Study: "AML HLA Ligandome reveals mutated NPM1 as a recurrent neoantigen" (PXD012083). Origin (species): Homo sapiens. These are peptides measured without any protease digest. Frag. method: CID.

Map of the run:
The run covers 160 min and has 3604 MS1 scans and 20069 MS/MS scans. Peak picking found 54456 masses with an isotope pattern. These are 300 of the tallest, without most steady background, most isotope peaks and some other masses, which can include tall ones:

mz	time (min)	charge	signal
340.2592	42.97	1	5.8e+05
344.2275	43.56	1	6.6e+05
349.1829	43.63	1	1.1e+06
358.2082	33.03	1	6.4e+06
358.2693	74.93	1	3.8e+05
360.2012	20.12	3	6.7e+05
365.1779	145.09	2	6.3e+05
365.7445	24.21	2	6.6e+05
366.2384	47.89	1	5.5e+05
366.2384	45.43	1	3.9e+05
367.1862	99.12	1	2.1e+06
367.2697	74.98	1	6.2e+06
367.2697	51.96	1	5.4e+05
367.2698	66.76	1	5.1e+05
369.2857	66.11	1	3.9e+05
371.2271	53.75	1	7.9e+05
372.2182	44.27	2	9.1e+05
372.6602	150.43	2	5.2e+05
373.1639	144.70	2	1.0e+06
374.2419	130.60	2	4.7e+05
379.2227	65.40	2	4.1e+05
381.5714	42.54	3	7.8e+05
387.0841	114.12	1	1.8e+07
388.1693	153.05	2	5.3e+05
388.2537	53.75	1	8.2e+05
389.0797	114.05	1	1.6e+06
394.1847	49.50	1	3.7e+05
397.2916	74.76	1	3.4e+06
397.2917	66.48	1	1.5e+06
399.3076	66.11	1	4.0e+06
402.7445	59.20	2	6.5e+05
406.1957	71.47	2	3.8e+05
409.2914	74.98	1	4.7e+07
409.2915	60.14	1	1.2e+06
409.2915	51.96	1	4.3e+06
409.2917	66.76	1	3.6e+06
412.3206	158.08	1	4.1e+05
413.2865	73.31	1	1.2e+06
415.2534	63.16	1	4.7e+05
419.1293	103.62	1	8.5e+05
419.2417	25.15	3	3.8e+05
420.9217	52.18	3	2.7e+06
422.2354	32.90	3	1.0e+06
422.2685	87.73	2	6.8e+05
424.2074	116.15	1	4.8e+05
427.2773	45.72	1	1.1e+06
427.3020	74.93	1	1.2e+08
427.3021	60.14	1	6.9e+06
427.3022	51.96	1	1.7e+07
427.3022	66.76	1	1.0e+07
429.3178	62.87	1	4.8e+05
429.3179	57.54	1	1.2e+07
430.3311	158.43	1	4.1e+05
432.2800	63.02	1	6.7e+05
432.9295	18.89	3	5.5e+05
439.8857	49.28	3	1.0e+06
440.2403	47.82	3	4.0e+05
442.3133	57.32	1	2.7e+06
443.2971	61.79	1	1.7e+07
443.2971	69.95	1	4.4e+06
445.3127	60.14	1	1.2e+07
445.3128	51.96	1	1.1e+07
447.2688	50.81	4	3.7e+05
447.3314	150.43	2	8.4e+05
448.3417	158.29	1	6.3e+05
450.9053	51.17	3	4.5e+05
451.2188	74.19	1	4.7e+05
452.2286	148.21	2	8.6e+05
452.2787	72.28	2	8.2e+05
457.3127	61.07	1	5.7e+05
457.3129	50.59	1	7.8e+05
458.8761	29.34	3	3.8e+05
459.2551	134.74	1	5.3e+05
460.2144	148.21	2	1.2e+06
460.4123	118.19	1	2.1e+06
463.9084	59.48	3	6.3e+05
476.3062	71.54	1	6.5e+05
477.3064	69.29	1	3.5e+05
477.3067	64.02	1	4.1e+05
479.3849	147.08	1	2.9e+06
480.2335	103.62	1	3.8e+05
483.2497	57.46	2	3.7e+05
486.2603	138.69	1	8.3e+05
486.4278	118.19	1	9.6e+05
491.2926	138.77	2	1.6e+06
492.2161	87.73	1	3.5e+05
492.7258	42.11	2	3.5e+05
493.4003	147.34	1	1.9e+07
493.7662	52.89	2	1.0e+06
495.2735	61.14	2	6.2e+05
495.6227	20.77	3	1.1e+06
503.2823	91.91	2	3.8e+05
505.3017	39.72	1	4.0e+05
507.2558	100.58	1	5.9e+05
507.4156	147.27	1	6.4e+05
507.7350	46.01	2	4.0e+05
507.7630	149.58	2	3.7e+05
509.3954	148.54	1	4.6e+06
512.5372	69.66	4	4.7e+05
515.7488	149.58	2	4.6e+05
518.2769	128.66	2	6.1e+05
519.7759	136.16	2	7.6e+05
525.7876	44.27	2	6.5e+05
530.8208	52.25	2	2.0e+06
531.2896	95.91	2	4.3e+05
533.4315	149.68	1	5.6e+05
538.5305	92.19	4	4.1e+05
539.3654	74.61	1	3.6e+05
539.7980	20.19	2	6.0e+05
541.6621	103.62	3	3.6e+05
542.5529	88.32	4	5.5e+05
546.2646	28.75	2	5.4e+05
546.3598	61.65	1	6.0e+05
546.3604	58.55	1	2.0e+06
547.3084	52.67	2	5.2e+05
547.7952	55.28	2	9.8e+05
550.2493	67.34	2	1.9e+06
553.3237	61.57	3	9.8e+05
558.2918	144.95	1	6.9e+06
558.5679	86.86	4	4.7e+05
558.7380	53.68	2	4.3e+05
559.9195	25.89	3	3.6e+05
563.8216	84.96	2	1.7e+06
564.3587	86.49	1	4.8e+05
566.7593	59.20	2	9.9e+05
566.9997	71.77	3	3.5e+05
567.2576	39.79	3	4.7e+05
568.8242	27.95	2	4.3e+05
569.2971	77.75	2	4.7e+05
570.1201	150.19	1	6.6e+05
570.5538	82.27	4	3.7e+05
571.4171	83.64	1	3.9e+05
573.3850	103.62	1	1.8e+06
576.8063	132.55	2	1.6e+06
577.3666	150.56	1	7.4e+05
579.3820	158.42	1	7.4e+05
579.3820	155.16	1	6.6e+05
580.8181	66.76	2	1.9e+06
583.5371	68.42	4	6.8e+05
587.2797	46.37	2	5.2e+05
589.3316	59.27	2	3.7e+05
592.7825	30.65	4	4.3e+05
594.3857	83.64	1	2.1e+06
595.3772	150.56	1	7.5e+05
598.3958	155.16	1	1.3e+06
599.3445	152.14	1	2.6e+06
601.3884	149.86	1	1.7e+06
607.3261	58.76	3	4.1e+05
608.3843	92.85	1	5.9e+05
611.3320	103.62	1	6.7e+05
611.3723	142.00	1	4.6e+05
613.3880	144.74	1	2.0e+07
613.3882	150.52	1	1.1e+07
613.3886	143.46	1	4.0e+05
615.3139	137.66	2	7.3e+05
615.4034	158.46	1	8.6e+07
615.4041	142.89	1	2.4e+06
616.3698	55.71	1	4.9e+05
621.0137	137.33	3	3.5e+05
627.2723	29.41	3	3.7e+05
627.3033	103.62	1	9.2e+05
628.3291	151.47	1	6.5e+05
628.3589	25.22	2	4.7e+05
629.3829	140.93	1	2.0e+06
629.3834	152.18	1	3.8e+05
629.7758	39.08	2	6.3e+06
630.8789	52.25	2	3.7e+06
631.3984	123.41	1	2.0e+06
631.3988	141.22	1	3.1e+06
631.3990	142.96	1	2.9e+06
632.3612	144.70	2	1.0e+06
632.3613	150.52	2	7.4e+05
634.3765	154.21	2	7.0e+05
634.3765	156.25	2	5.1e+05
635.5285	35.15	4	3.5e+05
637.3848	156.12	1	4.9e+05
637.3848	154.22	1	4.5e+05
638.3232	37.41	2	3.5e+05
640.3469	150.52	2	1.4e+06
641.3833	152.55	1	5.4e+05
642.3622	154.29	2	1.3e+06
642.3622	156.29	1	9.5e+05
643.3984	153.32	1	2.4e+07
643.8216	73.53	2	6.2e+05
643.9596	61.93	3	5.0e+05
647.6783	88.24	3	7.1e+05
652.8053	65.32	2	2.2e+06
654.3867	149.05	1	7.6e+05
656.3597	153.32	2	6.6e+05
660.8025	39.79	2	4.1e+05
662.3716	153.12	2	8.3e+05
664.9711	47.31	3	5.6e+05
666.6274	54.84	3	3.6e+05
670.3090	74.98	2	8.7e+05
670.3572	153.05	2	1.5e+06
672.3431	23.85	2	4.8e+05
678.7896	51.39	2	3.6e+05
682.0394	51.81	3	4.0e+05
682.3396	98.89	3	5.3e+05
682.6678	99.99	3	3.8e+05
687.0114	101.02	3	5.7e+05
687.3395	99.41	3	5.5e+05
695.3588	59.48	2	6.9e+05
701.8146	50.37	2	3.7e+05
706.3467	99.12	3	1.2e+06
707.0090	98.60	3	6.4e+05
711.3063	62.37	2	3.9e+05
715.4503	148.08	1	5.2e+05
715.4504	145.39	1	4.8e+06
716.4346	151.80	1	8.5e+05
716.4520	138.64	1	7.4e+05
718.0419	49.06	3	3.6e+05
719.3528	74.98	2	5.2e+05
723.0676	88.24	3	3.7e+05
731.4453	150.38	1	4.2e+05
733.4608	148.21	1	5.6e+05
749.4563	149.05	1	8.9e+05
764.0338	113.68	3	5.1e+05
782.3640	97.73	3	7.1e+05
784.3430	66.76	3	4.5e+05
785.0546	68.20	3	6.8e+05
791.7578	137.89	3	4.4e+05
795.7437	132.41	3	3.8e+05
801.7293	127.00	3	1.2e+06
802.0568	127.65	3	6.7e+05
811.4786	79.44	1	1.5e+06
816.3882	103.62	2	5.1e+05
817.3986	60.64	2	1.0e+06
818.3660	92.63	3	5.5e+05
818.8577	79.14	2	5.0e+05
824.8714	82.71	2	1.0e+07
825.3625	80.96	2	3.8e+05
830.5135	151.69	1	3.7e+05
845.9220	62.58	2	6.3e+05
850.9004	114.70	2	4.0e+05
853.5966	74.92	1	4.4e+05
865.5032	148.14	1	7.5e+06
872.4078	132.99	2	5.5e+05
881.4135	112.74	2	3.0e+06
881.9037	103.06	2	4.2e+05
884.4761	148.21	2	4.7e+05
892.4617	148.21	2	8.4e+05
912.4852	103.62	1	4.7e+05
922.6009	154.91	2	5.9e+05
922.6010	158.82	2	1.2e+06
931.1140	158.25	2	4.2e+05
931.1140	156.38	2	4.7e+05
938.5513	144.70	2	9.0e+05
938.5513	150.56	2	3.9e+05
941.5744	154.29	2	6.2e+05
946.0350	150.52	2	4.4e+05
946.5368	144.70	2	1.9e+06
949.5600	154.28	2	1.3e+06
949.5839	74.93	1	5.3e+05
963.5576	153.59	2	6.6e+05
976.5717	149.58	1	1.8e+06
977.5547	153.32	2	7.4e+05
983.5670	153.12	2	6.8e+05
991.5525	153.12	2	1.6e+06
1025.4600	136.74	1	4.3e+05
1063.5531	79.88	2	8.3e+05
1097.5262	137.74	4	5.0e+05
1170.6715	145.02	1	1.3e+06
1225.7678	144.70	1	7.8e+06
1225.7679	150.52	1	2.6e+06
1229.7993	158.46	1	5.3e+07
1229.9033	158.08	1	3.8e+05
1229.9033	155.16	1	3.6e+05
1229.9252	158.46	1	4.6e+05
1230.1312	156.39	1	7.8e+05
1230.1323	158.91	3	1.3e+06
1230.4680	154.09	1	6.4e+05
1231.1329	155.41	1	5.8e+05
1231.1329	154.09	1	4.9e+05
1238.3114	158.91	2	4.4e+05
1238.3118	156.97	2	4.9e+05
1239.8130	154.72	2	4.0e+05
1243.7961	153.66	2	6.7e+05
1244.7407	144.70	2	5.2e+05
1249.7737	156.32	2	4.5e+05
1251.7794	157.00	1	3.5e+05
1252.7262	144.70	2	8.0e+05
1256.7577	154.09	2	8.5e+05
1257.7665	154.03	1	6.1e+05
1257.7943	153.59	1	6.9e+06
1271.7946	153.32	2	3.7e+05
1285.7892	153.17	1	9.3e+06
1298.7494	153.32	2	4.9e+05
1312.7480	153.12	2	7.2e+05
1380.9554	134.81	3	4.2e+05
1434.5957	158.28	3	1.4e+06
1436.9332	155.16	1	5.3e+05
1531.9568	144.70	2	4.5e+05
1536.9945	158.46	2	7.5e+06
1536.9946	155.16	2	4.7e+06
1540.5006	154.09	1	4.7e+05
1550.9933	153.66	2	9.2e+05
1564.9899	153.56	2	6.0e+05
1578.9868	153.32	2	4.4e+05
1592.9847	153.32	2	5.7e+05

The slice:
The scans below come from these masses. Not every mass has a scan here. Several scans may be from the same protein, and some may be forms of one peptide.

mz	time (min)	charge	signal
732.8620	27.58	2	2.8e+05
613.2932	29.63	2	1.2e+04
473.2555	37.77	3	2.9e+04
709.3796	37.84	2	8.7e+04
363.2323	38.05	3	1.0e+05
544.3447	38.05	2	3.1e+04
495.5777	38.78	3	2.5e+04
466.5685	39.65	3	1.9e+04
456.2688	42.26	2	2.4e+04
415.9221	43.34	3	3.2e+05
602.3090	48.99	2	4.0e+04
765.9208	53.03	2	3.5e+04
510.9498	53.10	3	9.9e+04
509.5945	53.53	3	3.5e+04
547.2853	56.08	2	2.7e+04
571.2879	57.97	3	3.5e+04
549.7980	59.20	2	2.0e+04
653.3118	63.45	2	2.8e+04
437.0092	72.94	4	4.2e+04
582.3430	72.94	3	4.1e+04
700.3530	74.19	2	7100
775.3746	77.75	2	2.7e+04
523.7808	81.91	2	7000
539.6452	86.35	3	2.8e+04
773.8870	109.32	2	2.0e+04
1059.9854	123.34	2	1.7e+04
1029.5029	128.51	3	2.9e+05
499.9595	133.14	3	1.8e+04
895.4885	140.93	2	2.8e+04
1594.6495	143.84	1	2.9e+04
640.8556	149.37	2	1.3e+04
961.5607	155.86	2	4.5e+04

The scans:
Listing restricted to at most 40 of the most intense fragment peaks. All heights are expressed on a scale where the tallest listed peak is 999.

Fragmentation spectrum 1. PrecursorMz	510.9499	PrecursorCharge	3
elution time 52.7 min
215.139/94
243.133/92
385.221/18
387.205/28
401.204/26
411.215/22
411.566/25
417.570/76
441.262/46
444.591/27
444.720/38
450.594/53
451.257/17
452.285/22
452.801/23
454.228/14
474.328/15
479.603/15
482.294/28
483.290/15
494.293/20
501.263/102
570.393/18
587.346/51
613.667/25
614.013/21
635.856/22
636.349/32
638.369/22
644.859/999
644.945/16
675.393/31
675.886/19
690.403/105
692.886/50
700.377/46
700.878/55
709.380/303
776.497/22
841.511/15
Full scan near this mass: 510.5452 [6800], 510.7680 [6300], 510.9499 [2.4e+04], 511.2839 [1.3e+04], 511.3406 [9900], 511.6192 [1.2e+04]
Suggested sequence: LEDSVSPKKSTVLQ
P(correct): 0.99
Ion assignments: y9 2+ (494.29); y11 2+ (587.35); y12 2+ (644.86); y13 2+ (709.38); b2 (243.13); b12 2+ (636.35); b13 2+ (692.89); y12-H2O 2+ (635.86); y13-H2O 2+ (700.38); a2 (215.14); y13-H2O 2+ isotope (700.88)

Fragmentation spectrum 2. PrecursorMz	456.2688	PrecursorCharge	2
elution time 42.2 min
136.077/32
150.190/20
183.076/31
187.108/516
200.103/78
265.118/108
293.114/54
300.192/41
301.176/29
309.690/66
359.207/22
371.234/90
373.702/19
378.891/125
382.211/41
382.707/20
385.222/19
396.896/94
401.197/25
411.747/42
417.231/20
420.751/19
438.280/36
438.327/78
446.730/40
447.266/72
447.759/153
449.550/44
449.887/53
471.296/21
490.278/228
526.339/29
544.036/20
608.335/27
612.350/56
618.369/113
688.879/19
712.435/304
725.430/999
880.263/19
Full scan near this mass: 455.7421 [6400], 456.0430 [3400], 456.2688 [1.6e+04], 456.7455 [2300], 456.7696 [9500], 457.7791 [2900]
Suggested sequence: AQGKVGAIPA
P(correct): 0.99
Ion assignments: y2 (187.11); y3 (300.19); y4 (371.23); y8 (712.44); y9 2+ (420.75); b2 (200.10); b4 (385.22); b7 (612.35); b8 (725.43); b9 2+ (411.75); b2-NH3 (183.08); precursor-H2O 2+ (447.27); precursor-NH3 2+ (447.76)

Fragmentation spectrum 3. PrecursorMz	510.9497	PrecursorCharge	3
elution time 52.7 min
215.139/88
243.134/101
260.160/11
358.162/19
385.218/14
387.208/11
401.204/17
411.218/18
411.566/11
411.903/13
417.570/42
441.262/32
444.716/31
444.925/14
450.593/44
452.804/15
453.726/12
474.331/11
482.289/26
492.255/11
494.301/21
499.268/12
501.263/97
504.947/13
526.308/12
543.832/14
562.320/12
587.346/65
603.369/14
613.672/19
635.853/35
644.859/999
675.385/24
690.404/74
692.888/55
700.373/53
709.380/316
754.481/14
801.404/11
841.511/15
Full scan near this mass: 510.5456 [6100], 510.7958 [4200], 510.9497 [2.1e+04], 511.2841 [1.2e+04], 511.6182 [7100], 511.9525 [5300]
Same precursor as scan 1 and at about the same time. Shared peaks include scan 1's b2, b13 2+, y9 2+, y11 2+, y12 2+ and y13 2+.
Suggested sequence: LEDSVSPKKSTVLQ
P(correct): 0.99
Ion assignments: y2 (260.16); y9 2+ (494.30); y10 2+ (543.83); y11 2+ (587.35); y12 2+ (644.86); y13 2+ (709.38); b2 (243.13); b3 (358.16); b13 2+ (692.89); y12-H2O 2+ (635.85); y13-H2O 2+ (700.37); a2 (215.14); precursor-H2O 3+ (504.95)

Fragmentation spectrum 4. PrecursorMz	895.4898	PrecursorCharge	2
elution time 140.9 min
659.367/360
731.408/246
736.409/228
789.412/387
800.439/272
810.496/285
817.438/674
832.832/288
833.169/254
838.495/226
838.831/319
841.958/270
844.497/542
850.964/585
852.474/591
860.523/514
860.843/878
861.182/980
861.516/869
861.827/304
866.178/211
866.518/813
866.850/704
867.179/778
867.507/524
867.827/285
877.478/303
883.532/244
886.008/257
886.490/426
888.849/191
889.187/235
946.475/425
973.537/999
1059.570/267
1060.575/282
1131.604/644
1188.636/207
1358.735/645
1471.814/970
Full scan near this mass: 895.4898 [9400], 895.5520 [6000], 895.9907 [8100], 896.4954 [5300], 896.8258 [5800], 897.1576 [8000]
Suggested sequence: VISAKTMLESAGGLIQTA
P(correct): 0.99
Ion assignments: y7 (659.37); y9 (817.44); y10 (946.48); y11 (1059.57); y16 2+ (789.41); b7 (731.41); b8 (844.50); b9 (973.54); b10 (1060.58); b11 (1131.60); b12 (1188.64); b14 (1358.74); b15 (1471.81); b15 2+ (736.41); b16 2+ (800.44); b17 2+ (850.96); b17-H2O 2+ (841.96); precursor-H2O 2+ (886.49)

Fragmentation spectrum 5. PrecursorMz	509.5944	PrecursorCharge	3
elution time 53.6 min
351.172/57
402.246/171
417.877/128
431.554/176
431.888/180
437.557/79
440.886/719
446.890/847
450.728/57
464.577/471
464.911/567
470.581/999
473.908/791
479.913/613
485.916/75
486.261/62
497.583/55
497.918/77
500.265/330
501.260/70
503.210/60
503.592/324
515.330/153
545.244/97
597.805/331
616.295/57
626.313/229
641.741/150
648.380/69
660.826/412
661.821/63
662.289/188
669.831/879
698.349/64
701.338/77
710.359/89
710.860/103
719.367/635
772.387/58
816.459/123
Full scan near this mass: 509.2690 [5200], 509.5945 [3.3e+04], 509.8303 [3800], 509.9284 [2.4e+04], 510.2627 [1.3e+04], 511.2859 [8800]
Suggested sequence: [Gln->pyro-Glu]-QYNRVGKVEHGSVA
P(correct): 0.99
Ion assignments: y7 (698.35); b4 (545.24); b6 (701.34); b6 2+ (351.17); b10 2+ (597.81); b11 2+ (626.31); b12 2+ (669.83); b13 2+ (719.37); b12-H2O 2+ (660.83); b13-H2O 2+ (710.36); b13-NH3 2+ (710.86); precursor-H2O 3+ (503.59)

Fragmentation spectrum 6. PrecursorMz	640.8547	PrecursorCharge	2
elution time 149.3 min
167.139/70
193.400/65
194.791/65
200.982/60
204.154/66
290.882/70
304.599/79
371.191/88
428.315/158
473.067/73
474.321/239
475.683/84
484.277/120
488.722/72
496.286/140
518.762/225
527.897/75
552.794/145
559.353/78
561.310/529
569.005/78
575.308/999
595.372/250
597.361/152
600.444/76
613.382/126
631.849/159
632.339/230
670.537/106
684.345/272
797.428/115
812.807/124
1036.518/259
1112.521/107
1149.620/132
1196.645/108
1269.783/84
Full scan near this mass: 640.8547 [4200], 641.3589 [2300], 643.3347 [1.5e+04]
Suggested sequence: DLAAILGMHNLI
P(correct): 0.99
Ion assignments: y4 (496.29); y6 (684.35); y7 (797.43); b4 (371.19); b5 (484.28); b6 (597.36); b10 (1036.52); b10 2+ (518.76); b11 (1149.62); b11 2+ (575.31); precursor-H2O 2+ (631.85); precursor-NH3 2+ (632.34)

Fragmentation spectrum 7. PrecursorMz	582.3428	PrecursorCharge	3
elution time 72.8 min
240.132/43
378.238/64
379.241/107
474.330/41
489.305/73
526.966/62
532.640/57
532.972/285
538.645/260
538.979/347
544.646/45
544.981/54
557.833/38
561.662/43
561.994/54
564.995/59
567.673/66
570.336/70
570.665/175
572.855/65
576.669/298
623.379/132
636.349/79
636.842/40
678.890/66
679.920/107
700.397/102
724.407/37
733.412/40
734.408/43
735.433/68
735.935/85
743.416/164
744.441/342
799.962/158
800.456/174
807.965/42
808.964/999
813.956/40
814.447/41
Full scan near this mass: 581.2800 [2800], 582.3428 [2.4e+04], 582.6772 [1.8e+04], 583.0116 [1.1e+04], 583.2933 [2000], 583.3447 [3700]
Suggested sequence: KEEITGTLRKDKTLL
P(correct): 0.99
Ion assignments: y4 (474.33); y10 2+ (572.86); y11 2+ (623.38); y12 2+ (679.92); y13 2+ (744.44); y14 2+ (808.96); b11 2+ (636.35); b12 2+ (700.40); y13-H2O 2+ (735.43); y13-NH3 2+ (735.94); y14-H2O 2+ (799.96); y14-NH3 2+ (800.46); b2-H2O (240.13); precursor-NH3 3+ (576.67)

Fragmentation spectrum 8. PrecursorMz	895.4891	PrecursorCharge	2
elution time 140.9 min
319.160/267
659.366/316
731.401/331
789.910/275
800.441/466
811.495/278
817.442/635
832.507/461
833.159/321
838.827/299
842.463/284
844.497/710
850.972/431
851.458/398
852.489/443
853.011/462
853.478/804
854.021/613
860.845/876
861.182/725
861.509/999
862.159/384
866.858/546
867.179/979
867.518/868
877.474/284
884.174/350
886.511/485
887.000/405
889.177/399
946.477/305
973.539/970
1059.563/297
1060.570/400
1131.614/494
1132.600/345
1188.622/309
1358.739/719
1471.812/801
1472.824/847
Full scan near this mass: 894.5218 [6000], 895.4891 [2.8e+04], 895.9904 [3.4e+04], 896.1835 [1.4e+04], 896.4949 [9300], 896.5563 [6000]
Same precursor as scan 4 and at about the same time. The peaks in common include that scan's b14, b15, b16 2+, b17 2+, y7, y9, y10 and y11.
Suggested sequence: VISAKTMLESAGGLIQTA
P(correct): 0.99
Ion assignments: y3 (319.16); y7 (659.37); y9 (817.44); y10 (946.48); y11 (1059.56); b7 (731.40); b8 (844.50); b9 (973.54); b10 (1060.57); b11 (1131.61); b12 (1188.62); b14 (1358.74); b15 (1471.81); b16 2+ (800.44); b17 2+ (850.97); b17-NH3 2+ (842.46); b15 isotope (1472.82)

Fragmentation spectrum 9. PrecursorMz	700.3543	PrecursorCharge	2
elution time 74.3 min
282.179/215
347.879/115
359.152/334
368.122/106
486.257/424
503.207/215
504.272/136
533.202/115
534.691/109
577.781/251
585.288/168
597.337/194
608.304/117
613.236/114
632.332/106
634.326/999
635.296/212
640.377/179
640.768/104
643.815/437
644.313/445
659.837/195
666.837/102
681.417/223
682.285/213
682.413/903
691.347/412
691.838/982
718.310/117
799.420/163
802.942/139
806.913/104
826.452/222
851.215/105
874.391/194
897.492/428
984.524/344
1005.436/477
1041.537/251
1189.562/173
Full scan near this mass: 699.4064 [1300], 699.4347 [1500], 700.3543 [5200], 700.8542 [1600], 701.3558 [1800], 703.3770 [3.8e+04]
Suggested sequence: LPAIMRSGASGPEN
P(correct): 0.99
Ion assignments: y3 (359.15); y5 (503.21); y8 (718.31); y9 (874.39); y10 (1005.44); y12 (1189.56); y13 2+ (643.82); b3 (282.18); b6 (682.41); b8 (826.45); b9 (897.49); b10 (984.52); b11 (1041.54); b13 2+ (634.33); y13-NH3 2+ (635.30); precursor-H2O 2+ (691.35); precursor-NH3 2+ (691.84); y13 2+ isotope (644.31)

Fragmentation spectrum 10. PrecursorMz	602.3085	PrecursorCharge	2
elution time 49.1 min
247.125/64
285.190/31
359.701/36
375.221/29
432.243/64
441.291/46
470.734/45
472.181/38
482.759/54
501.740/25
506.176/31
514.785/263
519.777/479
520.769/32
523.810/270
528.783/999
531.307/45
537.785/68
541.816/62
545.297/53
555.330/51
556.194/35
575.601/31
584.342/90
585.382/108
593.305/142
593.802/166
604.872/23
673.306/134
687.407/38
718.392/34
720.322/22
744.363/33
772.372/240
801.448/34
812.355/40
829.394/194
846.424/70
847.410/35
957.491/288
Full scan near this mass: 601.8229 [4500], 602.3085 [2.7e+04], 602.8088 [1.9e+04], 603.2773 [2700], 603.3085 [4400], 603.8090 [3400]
Suggested sequence: [Gln->pyro-Glu]-QQYNRVGKVE
P(correct): 0.99
Ion assignments: y2 (247.13); y3 (375.22); y4 (432.24); y5 (531.31); y6 (687.41); y7 (801.45); y8 2+ (482.76); b5 (673.31); b6 (772.37); b7 (829.39); b8 (957.49); b9 2+ (528.78); y9-H2O 2+ (537.79); b7-NH3 (812.36); b8-NH3 2+ (470.73); b9-H2O 2+ (519.78); precursor-H2O 2+ (593.31); precursor-NH3 2+ (593.80); int VGK (285.19); int RVGK (441.29)

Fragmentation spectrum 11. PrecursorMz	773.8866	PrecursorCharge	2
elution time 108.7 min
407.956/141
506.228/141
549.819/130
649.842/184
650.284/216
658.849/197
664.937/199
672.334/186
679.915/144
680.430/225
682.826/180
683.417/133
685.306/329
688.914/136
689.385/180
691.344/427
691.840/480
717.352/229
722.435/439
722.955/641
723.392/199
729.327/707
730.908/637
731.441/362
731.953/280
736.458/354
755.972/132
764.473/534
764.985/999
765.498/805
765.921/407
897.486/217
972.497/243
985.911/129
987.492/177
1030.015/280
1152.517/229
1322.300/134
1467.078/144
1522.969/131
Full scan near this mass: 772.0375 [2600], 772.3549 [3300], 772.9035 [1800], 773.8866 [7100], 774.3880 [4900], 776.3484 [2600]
Compared with scan 9, this peptide measures about 147.06 Da heavier. The peaks in common include scan 9's b9. Shifted by that mass, divided by the ion's charge: scan 9's y3 to 506.23 (y4 here), y5 to 650.28 (y6 here), y10 to 1152.52 (y11 here), y13 2+ to 717.35 (y14 2+ here).
Suggested sequence: LPAIMRSGASGPENF
P(correct): 0.90
Ion assignments: y4 (506.23); y6 (650.28); y11 (1152.52); y14 2+ (717.35); b9 (897.49); b14 2+ (691.34); b14-NH3 2+ (682.83); b14 2+ isotope (691.84)

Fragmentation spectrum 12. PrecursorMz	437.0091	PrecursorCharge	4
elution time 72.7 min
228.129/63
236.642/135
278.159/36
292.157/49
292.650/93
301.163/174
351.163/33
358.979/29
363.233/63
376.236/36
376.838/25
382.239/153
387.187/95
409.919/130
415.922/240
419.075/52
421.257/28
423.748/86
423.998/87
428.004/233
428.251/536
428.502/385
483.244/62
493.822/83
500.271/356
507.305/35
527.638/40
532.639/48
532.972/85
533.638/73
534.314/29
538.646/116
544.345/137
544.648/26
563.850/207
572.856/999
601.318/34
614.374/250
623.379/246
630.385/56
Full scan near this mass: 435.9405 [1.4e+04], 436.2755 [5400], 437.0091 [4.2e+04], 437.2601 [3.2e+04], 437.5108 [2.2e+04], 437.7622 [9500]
Suggested sequence: KEEITGTLRKDKTLL
P(correct): 0.90
Ion assignments: y8 2+ (493.82); y9 2+ (544.35); y9 3+ (363.23); y10 2+ (572.86); y10 3+ (382.24); y11 2+ (623.38); y11 3+ (415.92); b3 (387.19); b4 (500.27); b5 (601.32); b5 2+ (301.16); b14 3+ (538.65); y10-H2O 2+ (563.85); y11-H2O 2+ (614.37); b4-NH3 (483.24); b5-H2O 2+ (292.16); b5-NH3 2+ (292.65)

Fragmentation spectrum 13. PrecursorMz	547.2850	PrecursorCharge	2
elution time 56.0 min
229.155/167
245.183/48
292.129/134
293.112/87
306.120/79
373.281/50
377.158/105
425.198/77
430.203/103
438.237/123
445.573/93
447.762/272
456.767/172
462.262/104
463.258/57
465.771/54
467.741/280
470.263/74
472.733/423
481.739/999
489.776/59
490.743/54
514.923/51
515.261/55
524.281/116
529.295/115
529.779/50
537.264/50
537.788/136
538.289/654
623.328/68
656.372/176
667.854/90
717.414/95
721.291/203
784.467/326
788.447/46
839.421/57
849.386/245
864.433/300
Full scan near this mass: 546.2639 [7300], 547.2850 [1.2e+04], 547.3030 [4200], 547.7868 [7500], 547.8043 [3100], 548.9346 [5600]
Suggested sequence: [Gln->pyro-Glu]-QGHASQEKLI
P(correct): 0.99
Ion assignments: y2 (245.18); y3 (373.28); y6 (717.41); y7 (788.45); y8 2+ (463.26); b3 (306.12); b4 (377.16); b7 (721.29); b8 (849.39); b8 2+ (425.20); b9 2+ (481.74); b9-H2O 2+ (472.73)

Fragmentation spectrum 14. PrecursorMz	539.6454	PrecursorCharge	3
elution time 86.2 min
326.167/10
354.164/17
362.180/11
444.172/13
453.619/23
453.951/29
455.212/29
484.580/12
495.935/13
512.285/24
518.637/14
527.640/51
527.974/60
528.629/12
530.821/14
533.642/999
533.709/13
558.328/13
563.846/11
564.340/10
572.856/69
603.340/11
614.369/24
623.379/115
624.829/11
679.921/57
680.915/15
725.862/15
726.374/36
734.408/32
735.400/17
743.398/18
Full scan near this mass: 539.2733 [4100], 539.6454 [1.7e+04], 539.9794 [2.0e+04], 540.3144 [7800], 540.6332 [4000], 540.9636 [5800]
Compared with scan 7, the neutral mass is about 128.09 Da lighter. Shared peaks include that scan's y10 2+, y11 2+ and y12 2+.
Suggested sequence: EEITGTLRKDKTLL
P(correct): 0.60
Also possible: something else (0.40)
Ion assignments: y10 2+ (572.86); y11 2+ (623.38); y12 2+ (679.92); y12 3+ (453.62); y10-H2O 2+ (563.85); y10-NH3 2+ (564.34); y11-H2O 2+ (614.37); b3-H2O (354.16); b4-H2O (455.21); b7-H2O (726.37); b13-H2O 2+ (734.41); precursor-H2O 3+ (533.64); y12 3+ isotope (453.95)

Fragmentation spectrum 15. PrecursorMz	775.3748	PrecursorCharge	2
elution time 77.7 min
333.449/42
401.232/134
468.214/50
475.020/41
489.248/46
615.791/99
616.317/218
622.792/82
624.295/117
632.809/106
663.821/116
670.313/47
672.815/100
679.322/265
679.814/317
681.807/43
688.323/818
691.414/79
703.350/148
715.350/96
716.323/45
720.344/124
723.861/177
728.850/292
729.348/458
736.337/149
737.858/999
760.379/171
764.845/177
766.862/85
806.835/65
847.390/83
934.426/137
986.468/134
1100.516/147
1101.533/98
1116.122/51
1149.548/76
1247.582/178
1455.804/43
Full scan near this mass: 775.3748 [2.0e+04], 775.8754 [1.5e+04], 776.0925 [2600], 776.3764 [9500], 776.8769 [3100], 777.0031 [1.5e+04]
Suggested sequence: IMRSGASGPENFQVG
P(correct): 0.99
Ion assignments: y8 (847.39); y9 (934.43); b3 (401.23); b6 (616.32); b7 (703.35); b8 (760.38); b10 (986.47); b11 (1100.52); b12 (1247.58); b12 2+ (624.30); b13 2+ (688.32); b14 2+ (737.86); b13-H2O 2+ (679.32); b13-NH3 2+ (679.81); b14-H2O 2+ (728.85); b14-NH3 2+ (729.35); precursor-NH3 2+ (766.86); int NFQV (489.25)

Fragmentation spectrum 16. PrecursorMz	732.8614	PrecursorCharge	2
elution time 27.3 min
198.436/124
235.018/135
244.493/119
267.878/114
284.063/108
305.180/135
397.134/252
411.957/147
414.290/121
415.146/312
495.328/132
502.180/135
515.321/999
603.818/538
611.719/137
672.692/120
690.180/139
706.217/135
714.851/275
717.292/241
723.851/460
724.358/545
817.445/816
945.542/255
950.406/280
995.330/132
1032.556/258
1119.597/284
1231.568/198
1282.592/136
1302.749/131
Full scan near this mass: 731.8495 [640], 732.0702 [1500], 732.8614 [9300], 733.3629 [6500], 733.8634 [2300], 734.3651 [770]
Suggested sequence: [Acetyl]-SESSSKSSQPLASK
P(correct): 0.99
Ion assignments: y3 (305.18); y5 (515.32); y8 (817.45); y9 (945.54); y10 (1032.56); y11 (1119.60); y12 2+ (603.82); b9 (950.41); b12 (1231.57); b4-H2O (415.15); b5-H2O (502.18); b7-H2O (717.29); precursor-H2O 2+ (723.85); precursor-NH3 2+ (724.36)

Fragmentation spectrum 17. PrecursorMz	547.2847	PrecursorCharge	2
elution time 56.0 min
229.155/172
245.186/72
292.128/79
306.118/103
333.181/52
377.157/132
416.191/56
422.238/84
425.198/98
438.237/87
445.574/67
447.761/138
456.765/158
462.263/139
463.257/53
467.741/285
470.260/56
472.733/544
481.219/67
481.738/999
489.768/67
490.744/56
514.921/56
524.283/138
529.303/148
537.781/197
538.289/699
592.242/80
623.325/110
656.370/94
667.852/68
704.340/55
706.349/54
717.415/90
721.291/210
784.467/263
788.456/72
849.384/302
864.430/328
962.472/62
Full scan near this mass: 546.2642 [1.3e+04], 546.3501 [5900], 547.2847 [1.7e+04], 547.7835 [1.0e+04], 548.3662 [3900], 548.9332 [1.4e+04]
The same precursor as scan 13 and at about the same time. Shared peaks include that scan's b7, b8, b8 2+, b9 2+, y2, y6, y7 and y8 2+.
Suggested sequence: [Gln->pyro-Glu]-QGHASQEKLI
P(correct): 0.99
Ion assignments: y2 (245.19); y6 (717.42); y7 (788.46); y8 2+ (463.26); b3 (306.12); b4 (377.16); b6 (592.24); b7 (721.29); b8 (849.38); b8 2+ (425.20); b9 (962.47); b9 2+ (481.74); b8-H2O 2+ (416.19); b9-H2O 2+ (472.73); precursor-H2O 2+ (538.29)

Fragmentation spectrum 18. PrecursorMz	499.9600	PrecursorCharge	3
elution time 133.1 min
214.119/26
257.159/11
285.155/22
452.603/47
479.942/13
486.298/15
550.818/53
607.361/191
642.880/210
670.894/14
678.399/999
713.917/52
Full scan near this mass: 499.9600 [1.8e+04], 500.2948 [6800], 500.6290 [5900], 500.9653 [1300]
Suggested sequence: AAAAIEAAAKKLEQL
P(correct): 0.90
Ion assignments: y9 2+ (486.30); y10 2+ (550.82); y11 2+ (607.36); y12 2+ (642.88); y13 2+ (678.40); y13 3+ (452.60); y14 2+ (713.92); b3 (214.12); b4 (285.16); a4 (257.16)

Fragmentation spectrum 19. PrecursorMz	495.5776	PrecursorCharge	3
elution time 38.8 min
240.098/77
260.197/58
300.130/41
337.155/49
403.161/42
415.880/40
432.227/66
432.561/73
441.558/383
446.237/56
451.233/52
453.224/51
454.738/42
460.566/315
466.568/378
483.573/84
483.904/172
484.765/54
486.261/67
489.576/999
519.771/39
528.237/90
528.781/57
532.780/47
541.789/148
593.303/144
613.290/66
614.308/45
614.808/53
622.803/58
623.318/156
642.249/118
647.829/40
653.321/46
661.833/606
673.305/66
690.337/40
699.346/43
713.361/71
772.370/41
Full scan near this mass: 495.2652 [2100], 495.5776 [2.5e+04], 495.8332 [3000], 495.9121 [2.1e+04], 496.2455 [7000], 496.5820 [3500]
Against scan 10, this peptide measures about 281.11 Da heavier. Shared peaks include that scan's b5, b6 and b9 2+. Moved by the same mass, divided by the ion's charge: that scan's y2 to 528.24 (y5 here), y4 to 713.36 (y7 here), y8 2+ to 623.32 (y11 2+ here).
Suggested sequence: [Gln->pyro-Glu]-QQYNRVGKVEHGS
P(correct): 0.99
Ion assignments: y3 (300.13); y5 (528.24); y7 (713.36); y9 2+ (484.77); y10 2+ (541.79); y11 2+ (623.32); y11 3+ (415.88); b2 (240.10); b3 (403.16); b5 (673.31); b5 2+ (337.16); b6 (772.37); b9 2+ (528.78); b10 2+ (593.30); b11 2+ (661.83); b12 2+ (690.34); y10-H2O 2+ (532.78); y11-H2O 2+ (614.31); y11-NH3 2+ (614.81); b9-H2O 2+ (519.77); b11-NH3 2+ (653.32); precursor-H2O 3+ (489.58)

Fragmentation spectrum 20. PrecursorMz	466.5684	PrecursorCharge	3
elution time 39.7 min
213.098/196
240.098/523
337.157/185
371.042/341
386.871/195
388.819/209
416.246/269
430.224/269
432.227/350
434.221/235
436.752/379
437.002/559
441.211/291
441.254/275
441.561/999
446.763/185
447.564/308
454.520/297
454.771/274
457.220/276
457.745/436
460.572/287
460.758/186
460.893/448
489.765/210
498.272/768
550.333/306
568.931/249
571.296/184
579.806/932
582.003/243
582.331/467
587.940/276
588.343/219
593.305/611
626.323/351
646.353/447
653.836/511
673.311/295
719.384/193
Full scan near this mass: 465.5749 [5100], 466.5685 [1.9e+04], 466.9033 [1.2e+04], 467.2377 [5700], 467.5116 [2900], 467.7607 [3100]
Relative to scan 19, the neutral mass is about 87.03 Da lighter. Shared peaks include scan 19's b2, b5, b5 2+ and b10 2+. Shifted by that mass, divided by the ion's charge: scan 19's y3 to 213.10 (y2 here), y5 to 441.21 (y4 here), y7 to 626.32 (y6 here), y9 2+ to 441.25 (y8 2+ here), y10 2+ to 498.27 (y9 2+ here).
Suggested sequence: [Gln->pyro-Glu]-QQYNRVGKVEHG
P(correct): 0.99
Ion assignments: y2 (213.10); y4 (441.21); y6 (626.32); y8 2+ (441.25); y9 2+ (498.27); y10 2+ (579.81); y10 3+ (386.87); b2 (240.10); b5 (673.31); b5 2+ (337.16); b10 2+ (593.31); y9-NH3 2+ (489.77); y10-NH3 2+ (571.30); precursor-H2O 3+ (460.57); precursor-NH3 3+ (460.89)

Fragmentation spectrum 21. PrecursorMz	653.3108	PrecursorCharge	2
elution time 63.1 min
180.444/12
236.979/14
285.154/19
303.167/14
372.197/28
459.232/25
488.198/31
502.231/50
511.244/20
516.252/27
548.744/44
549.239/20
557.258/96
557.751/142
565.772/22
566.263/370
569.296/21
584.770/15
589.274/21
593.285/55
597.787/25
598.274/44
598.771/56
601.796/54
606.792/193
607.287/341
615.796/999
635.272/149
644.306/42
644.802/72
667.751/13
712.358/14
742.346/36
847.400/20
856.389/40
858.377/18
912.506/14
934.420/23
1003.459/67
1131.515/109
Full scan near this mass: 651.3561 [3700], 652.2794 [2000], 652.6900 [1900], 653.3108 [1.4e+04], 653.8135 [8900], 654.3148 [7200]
Against scan 15, this peptide measures about 244.13 Da lighter. The peaks in common include scan 15's y8 and y9. Moved by the same mass: that scan's b6 to 372.20 (b4 here), b7 to 459.23 (b5 here), b8 to 516.25 (b6 here), b10 to 742.35 (b8 here), b11 to 856.39 (b9 here).
Suggested sequence: RSGASGPENFQVG
P(correct): 0.99
Ion assignments: y3 (303.17); y8 (847.40); y9 (934.42); b4 (372.20); b5 (459.23); b6 (516.25); b8 (742.35); b9 (856.39); b10 (1003.46); b10 2+ (502.23); b11 (1131.52); b11 2+ (566.26); b12 2+ (615.80); y3-H2O (285.15); b11-H2O 2+ (557.26); b11-NH3 2+ (557.75); b12-H2O 2+ (606.79); b12-NH3 2+ (607.29); precursor-H2O 2+ (644.31); precursor-NH3 2+ (644.80)

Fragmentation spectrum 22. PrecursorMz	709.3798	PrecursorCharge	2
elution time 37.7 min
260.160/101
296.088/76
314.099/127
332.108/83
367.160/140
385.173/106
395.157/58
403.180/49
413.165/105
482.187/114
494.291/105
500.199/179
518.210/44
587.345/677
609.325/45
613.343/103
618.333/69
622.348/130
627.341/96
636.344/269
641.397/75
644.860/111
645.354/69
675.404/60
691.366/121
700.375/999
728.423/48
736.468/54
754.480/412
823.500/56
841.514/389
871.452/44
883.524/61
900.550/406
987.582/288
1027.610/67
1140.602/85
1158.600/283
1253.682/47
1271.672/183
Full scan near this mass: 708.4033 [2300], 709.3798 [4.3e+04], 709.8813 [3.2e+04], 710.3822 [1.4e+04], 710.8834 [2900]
Relative to scan 3, the neutral mass is about 113.08 Da lighter. The peaks in common include scan 3's y2, y9 2+, y11 2+ and y12 2+. Shifted by that mass, divided by the ion's charge: scan 3's b13 2+ to 636.34 (b12 2+ here).
Suggested sequence: EDSVSPKKSTVLQ
P(correct): 0.99
Ion assignments: y2 (260.16); y6 (675.40); y8 (900.55); y9 (987.58); y9 2+ (494.29); y11 2+ (587.35); y12 2+ (644.86); b3 (332.11); b5 (518.21); b8 (871.45); b11 (1158.60); b12 (1271.67); b12 2+ (636.34); y8-NH3 (883.52); b3-H2O (314.10); b4-H2O (413.17); b5-H2O (500.20); b12-H2O (1253.68); b12-H2O 2+ (627.34); precursor-H2O 2+ (700.38); int PKKSTV (641.40)

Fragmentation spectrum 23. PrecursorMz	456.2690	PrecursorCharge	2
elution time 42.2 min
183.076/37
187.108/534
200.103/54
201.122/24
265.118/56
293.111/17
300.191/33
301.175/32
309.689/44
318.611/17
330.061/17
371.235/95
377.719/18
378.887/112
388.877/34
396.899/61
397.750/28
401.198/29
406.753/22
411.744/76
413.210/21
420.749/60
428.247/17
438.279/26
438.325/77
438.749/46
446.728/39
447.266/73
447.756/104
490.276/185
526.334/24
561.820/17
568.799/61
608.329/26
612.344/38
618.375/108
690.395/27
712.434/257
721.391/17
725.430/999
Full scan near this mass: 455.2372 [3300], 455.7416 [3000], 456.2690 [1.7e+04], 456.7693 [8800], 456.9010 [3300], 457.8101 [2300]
The same precursor as scan 2 and at about the same time. Recurring here: that scan's b2, b7, b8, b9 2+, y2, y3, y8 and y9 2+.
Suggested sequence: AQGKVGAIPA
P(correct): 0.99
Ion assignments: y2 (187.11); y3 (300.19); y5 (428.25); y8 (712.43); y9 2+ (420.75); b2 (200.10); b7 (612.34); b8 (725.43); b9 2+ (411.74); b2-NH3 (183.08); precursor-H2O 2+ (447.27); precursor-NH3 2+ (447.76)

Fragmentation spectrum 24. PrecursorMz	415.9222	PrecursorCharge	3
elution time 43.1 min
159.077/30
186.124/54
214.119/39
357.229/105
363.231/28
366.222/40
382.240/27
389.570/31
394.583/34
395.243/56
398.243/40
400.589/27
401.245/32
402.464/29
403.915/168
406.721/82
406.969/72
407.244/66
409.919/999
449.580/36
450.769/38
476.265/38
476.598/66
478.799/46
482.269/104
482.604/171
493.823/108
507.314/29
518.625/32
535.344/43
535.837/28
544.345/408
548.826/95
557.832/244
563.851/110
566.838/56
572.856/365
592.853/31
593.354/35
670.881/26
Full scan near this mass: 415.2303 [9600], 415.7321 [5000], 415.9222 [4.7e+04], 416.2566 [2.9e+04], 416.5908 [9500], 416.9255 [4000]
Against scan 12, this peptide measures about 499.26 Da lighter. Shared peaks include scan 12's y8 2+, y9 2+, y9 3+, y10 2+ and y10 3+.
Suggested sequence: TGTLRKDKTLL
P(correct): 0.98
Ion assignments: y8 2+ (493.82); y9 2+ (544.35); y9 3+ (363.23); y10 2+ (572.86); y10 3+ (382.24); b2 (159.08); b8 2+ (450.77); b10 2+ (557.83); y9-H2O 2+ (535.34); y9-NH3 2+ (535.84); y10-H2O 2+ (563.85); b10-H2O 2+ (548.83); precursor-H2O 3+ (409.92)

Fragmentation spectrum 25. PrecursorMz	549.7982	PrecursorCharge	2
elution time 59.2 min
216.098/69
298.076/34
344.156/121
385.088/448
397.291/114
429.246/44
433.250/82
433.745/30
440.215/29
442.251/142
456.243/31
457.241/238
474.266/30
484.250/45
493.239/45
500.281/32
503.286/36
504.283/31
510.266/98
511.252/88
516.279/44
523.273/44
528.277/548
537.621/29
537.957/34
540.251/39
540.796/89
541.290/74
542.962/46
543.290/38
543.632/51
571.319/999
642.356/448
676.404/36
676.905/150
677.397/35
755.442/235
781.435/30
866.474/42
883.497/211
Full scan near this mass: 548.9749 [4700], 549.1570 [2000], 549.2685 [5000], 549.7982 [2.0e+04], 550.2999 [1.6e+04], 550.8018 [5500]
Suggested sequence: SQQLAPREGI
P(correct): 0.99
Ion assignments: y4 (474.27); y5 (571.32); y6 (642.36); y7 (755.44); y8 (883.50); y8 2+ (442.25); b2 (216.10); b3 (344.16); b4 (457.24); b5 (528.28); b7 (781.44); b9 2+ (484.25); y8-NH3 (866.47); y8-H2O 2+ (433.25); b4-NH3 (440.22); b5-H2O (510.27); b5-NH3 (511.25); a4 (429.25); a5 (500.28); precursor-H2O 2+ (540.80); precursor-NH3 2+ (541.29)

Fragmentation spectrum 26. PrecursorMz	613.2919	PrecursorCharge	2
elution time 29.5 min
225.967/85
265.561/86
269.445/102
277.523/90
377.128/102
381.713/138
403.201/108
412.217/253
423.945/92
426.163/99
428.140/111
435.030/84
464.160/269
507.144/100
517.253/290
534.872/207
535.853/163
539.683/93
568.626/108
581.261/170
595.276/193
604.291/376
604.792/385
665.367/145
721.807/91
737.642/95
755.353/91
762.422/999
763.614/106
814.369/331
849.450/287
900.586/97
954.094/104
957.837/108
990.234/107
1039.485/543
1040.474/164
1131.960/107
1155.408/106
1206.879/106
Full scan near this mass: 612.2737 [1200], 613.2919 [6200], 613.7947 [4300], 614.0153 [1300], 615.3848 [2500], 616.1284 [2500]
Suggested sequence: SSSDSPPRPQPA
P(correct): 0.90
Ion assignments: y4 (412.22); y6 (665.37); y7 (762.42); y7 2+ (381.71); y8 (849.45); b4 (377.13); b5 (464.16); b8 (814.37); b10 (1039.49); y10-H2O 2+ (517.25); precursor-H2O 2+ (604.29); precursor-H2O 2+ isotope (604.79)

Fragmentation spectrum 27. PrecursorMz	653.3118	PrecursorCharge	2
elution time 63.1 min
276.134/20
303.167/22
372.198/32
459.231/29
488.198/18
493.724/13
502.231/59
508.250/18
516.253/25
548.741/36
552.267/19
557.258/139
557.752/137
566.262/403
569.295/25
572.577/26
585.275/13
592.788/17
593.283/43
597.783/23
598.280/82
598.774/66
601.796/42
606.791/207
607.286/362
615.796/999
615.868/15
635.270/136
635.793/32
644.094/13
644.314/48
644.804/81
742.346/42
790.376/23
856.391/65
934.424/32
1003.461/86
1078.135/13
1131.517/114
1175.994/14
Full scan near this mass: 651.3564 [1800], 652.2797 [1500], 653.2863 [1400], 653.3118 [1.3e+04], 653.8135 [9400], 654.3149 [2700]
The same precursor as scan 21 and at about the same time. Shared peaks include that scan's b9, b10, b10 2+, b11, b11 2+, b12 2+, y3 and y9.
Suggested sequence: RSGASGPENFQVG
P(correct): 0.99
Ion assignments: y3 (303.17); y7 (790.38); y9 (934.42); b4 (372.20); b5 (459.23); b6 (516.25); b8 (742.35); b9 (856.39); b10 (1003.46); b10 2+ (502.23); b11 (1131.52); b11 2+ (566.26); b12 2+ (615.80); b10-NH3 2+ (493.72); b11-H2O 2+ (557.26); b11-NH3 2+ (557.75); b12-H2O 2+ (606.79); b12-NH3 2+ (607.29); precursor-H2O 2+ (644.31); precursor-NH3 2+ (644.80); int FQ (276.13)

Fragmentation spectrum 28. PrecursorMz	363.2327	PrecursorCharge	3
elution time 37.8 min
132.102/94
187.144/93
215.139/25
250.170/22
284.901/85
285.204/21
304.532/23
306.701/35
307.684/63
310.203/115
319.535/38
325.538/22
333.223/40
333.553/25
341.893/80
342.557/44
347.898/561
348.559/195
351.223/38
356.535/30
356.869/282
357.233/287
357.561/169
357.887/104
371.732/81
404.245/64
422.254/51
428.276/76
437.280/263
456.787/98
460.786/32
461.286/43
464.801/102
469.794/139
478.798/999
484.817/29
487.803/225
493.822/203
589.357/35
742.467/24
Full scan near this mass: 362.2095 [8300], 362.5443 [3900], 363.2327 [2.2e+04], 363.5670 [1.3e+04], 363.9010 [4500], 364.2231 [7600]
Against scan 24, the neutral mass is about 158.07 Da lighter. Shared peaks include that scan's y8 2+. Moved by the same mass, divided by the ion's charge: scan 24's b8 2+ to 371.73 (b6 2+ here), b10 2+ to 478.80 (b8 2+ here).
Suggested sequence: TLRKDKTLL
P(correct): 0.99
Ion assignments: y1 (132.10); y5 (589.36); y7 2+ (437.28); y8 2+ (493.82); b2 (215.14); b4 2+ (250.17); b5 2+ (307.68); b6 (742.47); b6 2+ (371.73); b7 2+ (422.25); b8 2+ (478.80); y7-H2O 2+ (428.28); y8-H2O 2+ (484.82); b8-H2O 2+ (469.79); a2 (187.14); precursor-H2O 3+ (357.23); precursor-NH3 3+ (357.56); int RK (285.20)

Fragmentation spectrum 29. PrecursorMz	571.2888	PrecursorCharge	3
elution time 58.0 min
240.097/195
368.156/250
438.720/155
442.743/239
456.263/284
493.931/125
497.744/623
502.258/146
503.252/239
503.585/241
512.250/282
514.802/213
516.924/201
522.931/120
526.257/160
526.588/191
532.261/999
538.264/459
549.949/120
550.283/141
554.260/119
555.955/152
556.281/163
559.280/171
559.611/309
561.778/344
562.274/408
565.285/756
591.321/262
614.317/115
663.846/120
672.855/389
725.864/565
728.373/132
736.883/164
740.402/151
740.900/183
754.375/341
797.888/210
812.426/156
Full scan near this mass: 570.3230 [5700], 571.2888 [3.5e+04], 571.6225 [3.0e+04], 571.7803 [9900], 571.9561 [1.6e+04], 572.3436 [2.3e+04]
Suggested sequence: [Gln->pyro-Glu]-QQQYNRVGKVEHGSV
P(correct): 0.99
Ion assignments: y8 (812.43); y11 2+ (591.32); y12 2+ (672.86); y13 2+ (736.88); b2 (240.10); b3 (368.16); b12 2+ (725.86); b13 2+ (754.38); b14 2+ (797.89); y12-H2O 2+ (663.85); y13-NH3 2+ (728.37); precursor-H2O 3+ (565.29); int QYNR (562.27)

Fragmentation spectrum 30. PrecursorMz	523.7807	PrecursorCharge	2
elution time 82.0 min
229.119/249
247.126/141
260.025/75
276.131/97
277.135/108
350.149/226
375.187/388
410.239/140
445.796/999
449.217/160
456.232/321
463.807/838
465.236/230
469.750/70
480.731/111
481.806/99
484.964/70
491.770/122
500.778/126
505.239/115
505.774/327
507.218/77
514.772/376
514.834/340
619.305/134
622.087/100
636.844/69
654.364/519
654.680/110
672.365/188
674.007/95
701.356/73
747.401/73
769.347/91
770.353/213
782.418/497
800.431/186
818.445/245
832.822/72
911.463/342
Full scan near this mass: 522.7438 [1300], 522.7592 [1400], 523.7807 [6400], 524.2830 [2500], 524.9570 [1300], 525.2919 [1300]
Suggested sequence: EVAKMIQEV
P(correct): 0.99
Ion assignments: y2 (247.13); y3 (375.19); y5 (619.31); y6 (747.40); y7 (818.45); b2 (229.12); b6 (672.37); b7 (800.43); b8 2+ (465.24); b4-H2O (410.24); b6-H2O (654.36); b7-H2O (782.42); b8-H2O (911.46); b8-H2O 2+ (456.23); precursor-H2O 2+ (514.77)

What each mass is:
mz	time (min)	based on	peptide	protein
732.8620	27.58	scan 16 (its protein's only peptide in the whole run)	[Acetyl]-SESSSKSSQPLASK	HMGA1 (rests on one peptide)
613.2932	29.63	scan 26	SSSDSPPRPQPA	RTN4
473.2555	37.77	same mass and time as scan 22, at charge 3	EDSVSPKKSTVLQ	TLN1
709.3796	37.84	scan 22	EDSVSPKKSTVLQ	TLN1
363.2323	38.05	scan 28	TLRKDKTLL	TLN1
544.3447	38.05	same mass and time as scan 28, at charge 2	TLRKDKTLL	TLN1
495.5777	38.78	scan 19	[Gln->pyro-Glu]-QQYNRVGKVEHGS	TLN1
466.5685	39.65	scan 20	[Gln->pyro-Glu]-QQYNRVGKVEHG	TLN1
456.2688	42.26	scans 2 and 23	AQGKVGAIPA	TLN1
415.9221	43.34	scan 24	TGTLRKDKTLL	TLN1
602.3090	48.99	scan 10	[Gln->pyro-Glu]-QQYNRVGKVE	TLN1
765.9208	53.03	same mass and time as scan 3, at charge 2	LEDSVSPKKSTVLQ	TLN1
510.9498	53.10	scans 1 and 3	LEDSVSPKKSTVLQ	TLN1
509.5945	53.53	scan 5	[Gln->pyro-Glu]-QYNRVGKVEHGSVA	TLN1
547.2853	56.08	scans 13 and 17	[Gln->pyro-Glu]-QGHASQEKLI	TLN1
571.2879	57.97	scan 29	[Gln->pyro-Glu]-QQQYNRVGKVEHGSV	TLN1
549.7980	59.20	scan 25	SQQLAPREGI	TLN1
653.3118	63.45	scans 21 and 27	RSGASGPENFQVG	TLN1
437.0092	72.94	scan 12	KEEITGTLRKDKTLL	TLN1
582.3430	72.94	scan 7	KEEITGTLRKDKTLL	TLN1
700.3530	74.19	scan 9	LPAIMRSGASGPEN	TLN1
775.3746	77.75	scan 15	IMRSGASGPENFQVG	TLN1
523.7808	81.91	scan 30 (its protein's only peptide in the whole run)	EVAKMIQEV	PICK1 (rests on one peptide)
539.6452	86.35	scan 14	EEITGTLRKDKTLL (uncertain)	TLN1, if the peptide is right
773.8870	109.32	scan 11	LPAIMRSGASGPENF	TLN1
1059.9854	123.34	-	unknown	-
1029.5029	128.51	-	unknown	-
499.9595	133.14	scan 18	AAAAIEAAAKKLEQL	TLN1
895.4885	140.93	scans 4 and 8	VISAKTMLESAGGLIQTA	TLN1
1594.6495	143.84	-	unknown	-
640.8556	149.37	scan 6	DLAAILGMHNLI	TMOD3
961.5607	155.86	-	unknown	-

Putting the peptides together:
- Scans 1, 2, 3, 4, 5, 7, 8, 9, 10, 11, 12, 13, 15, 17, 18, 19, 20, 21, 22, 23, 24, 25, 27, 28 and 29: 19 peptides of Talin-1 (TLN1, Q9Y490). These scans cover residues 138-152, 420-466, 1600-1617, 1684-1693, 2312-2326, 2372-2381 and 2416-2425 of its 2541 residues. Scan 14 may belong here too.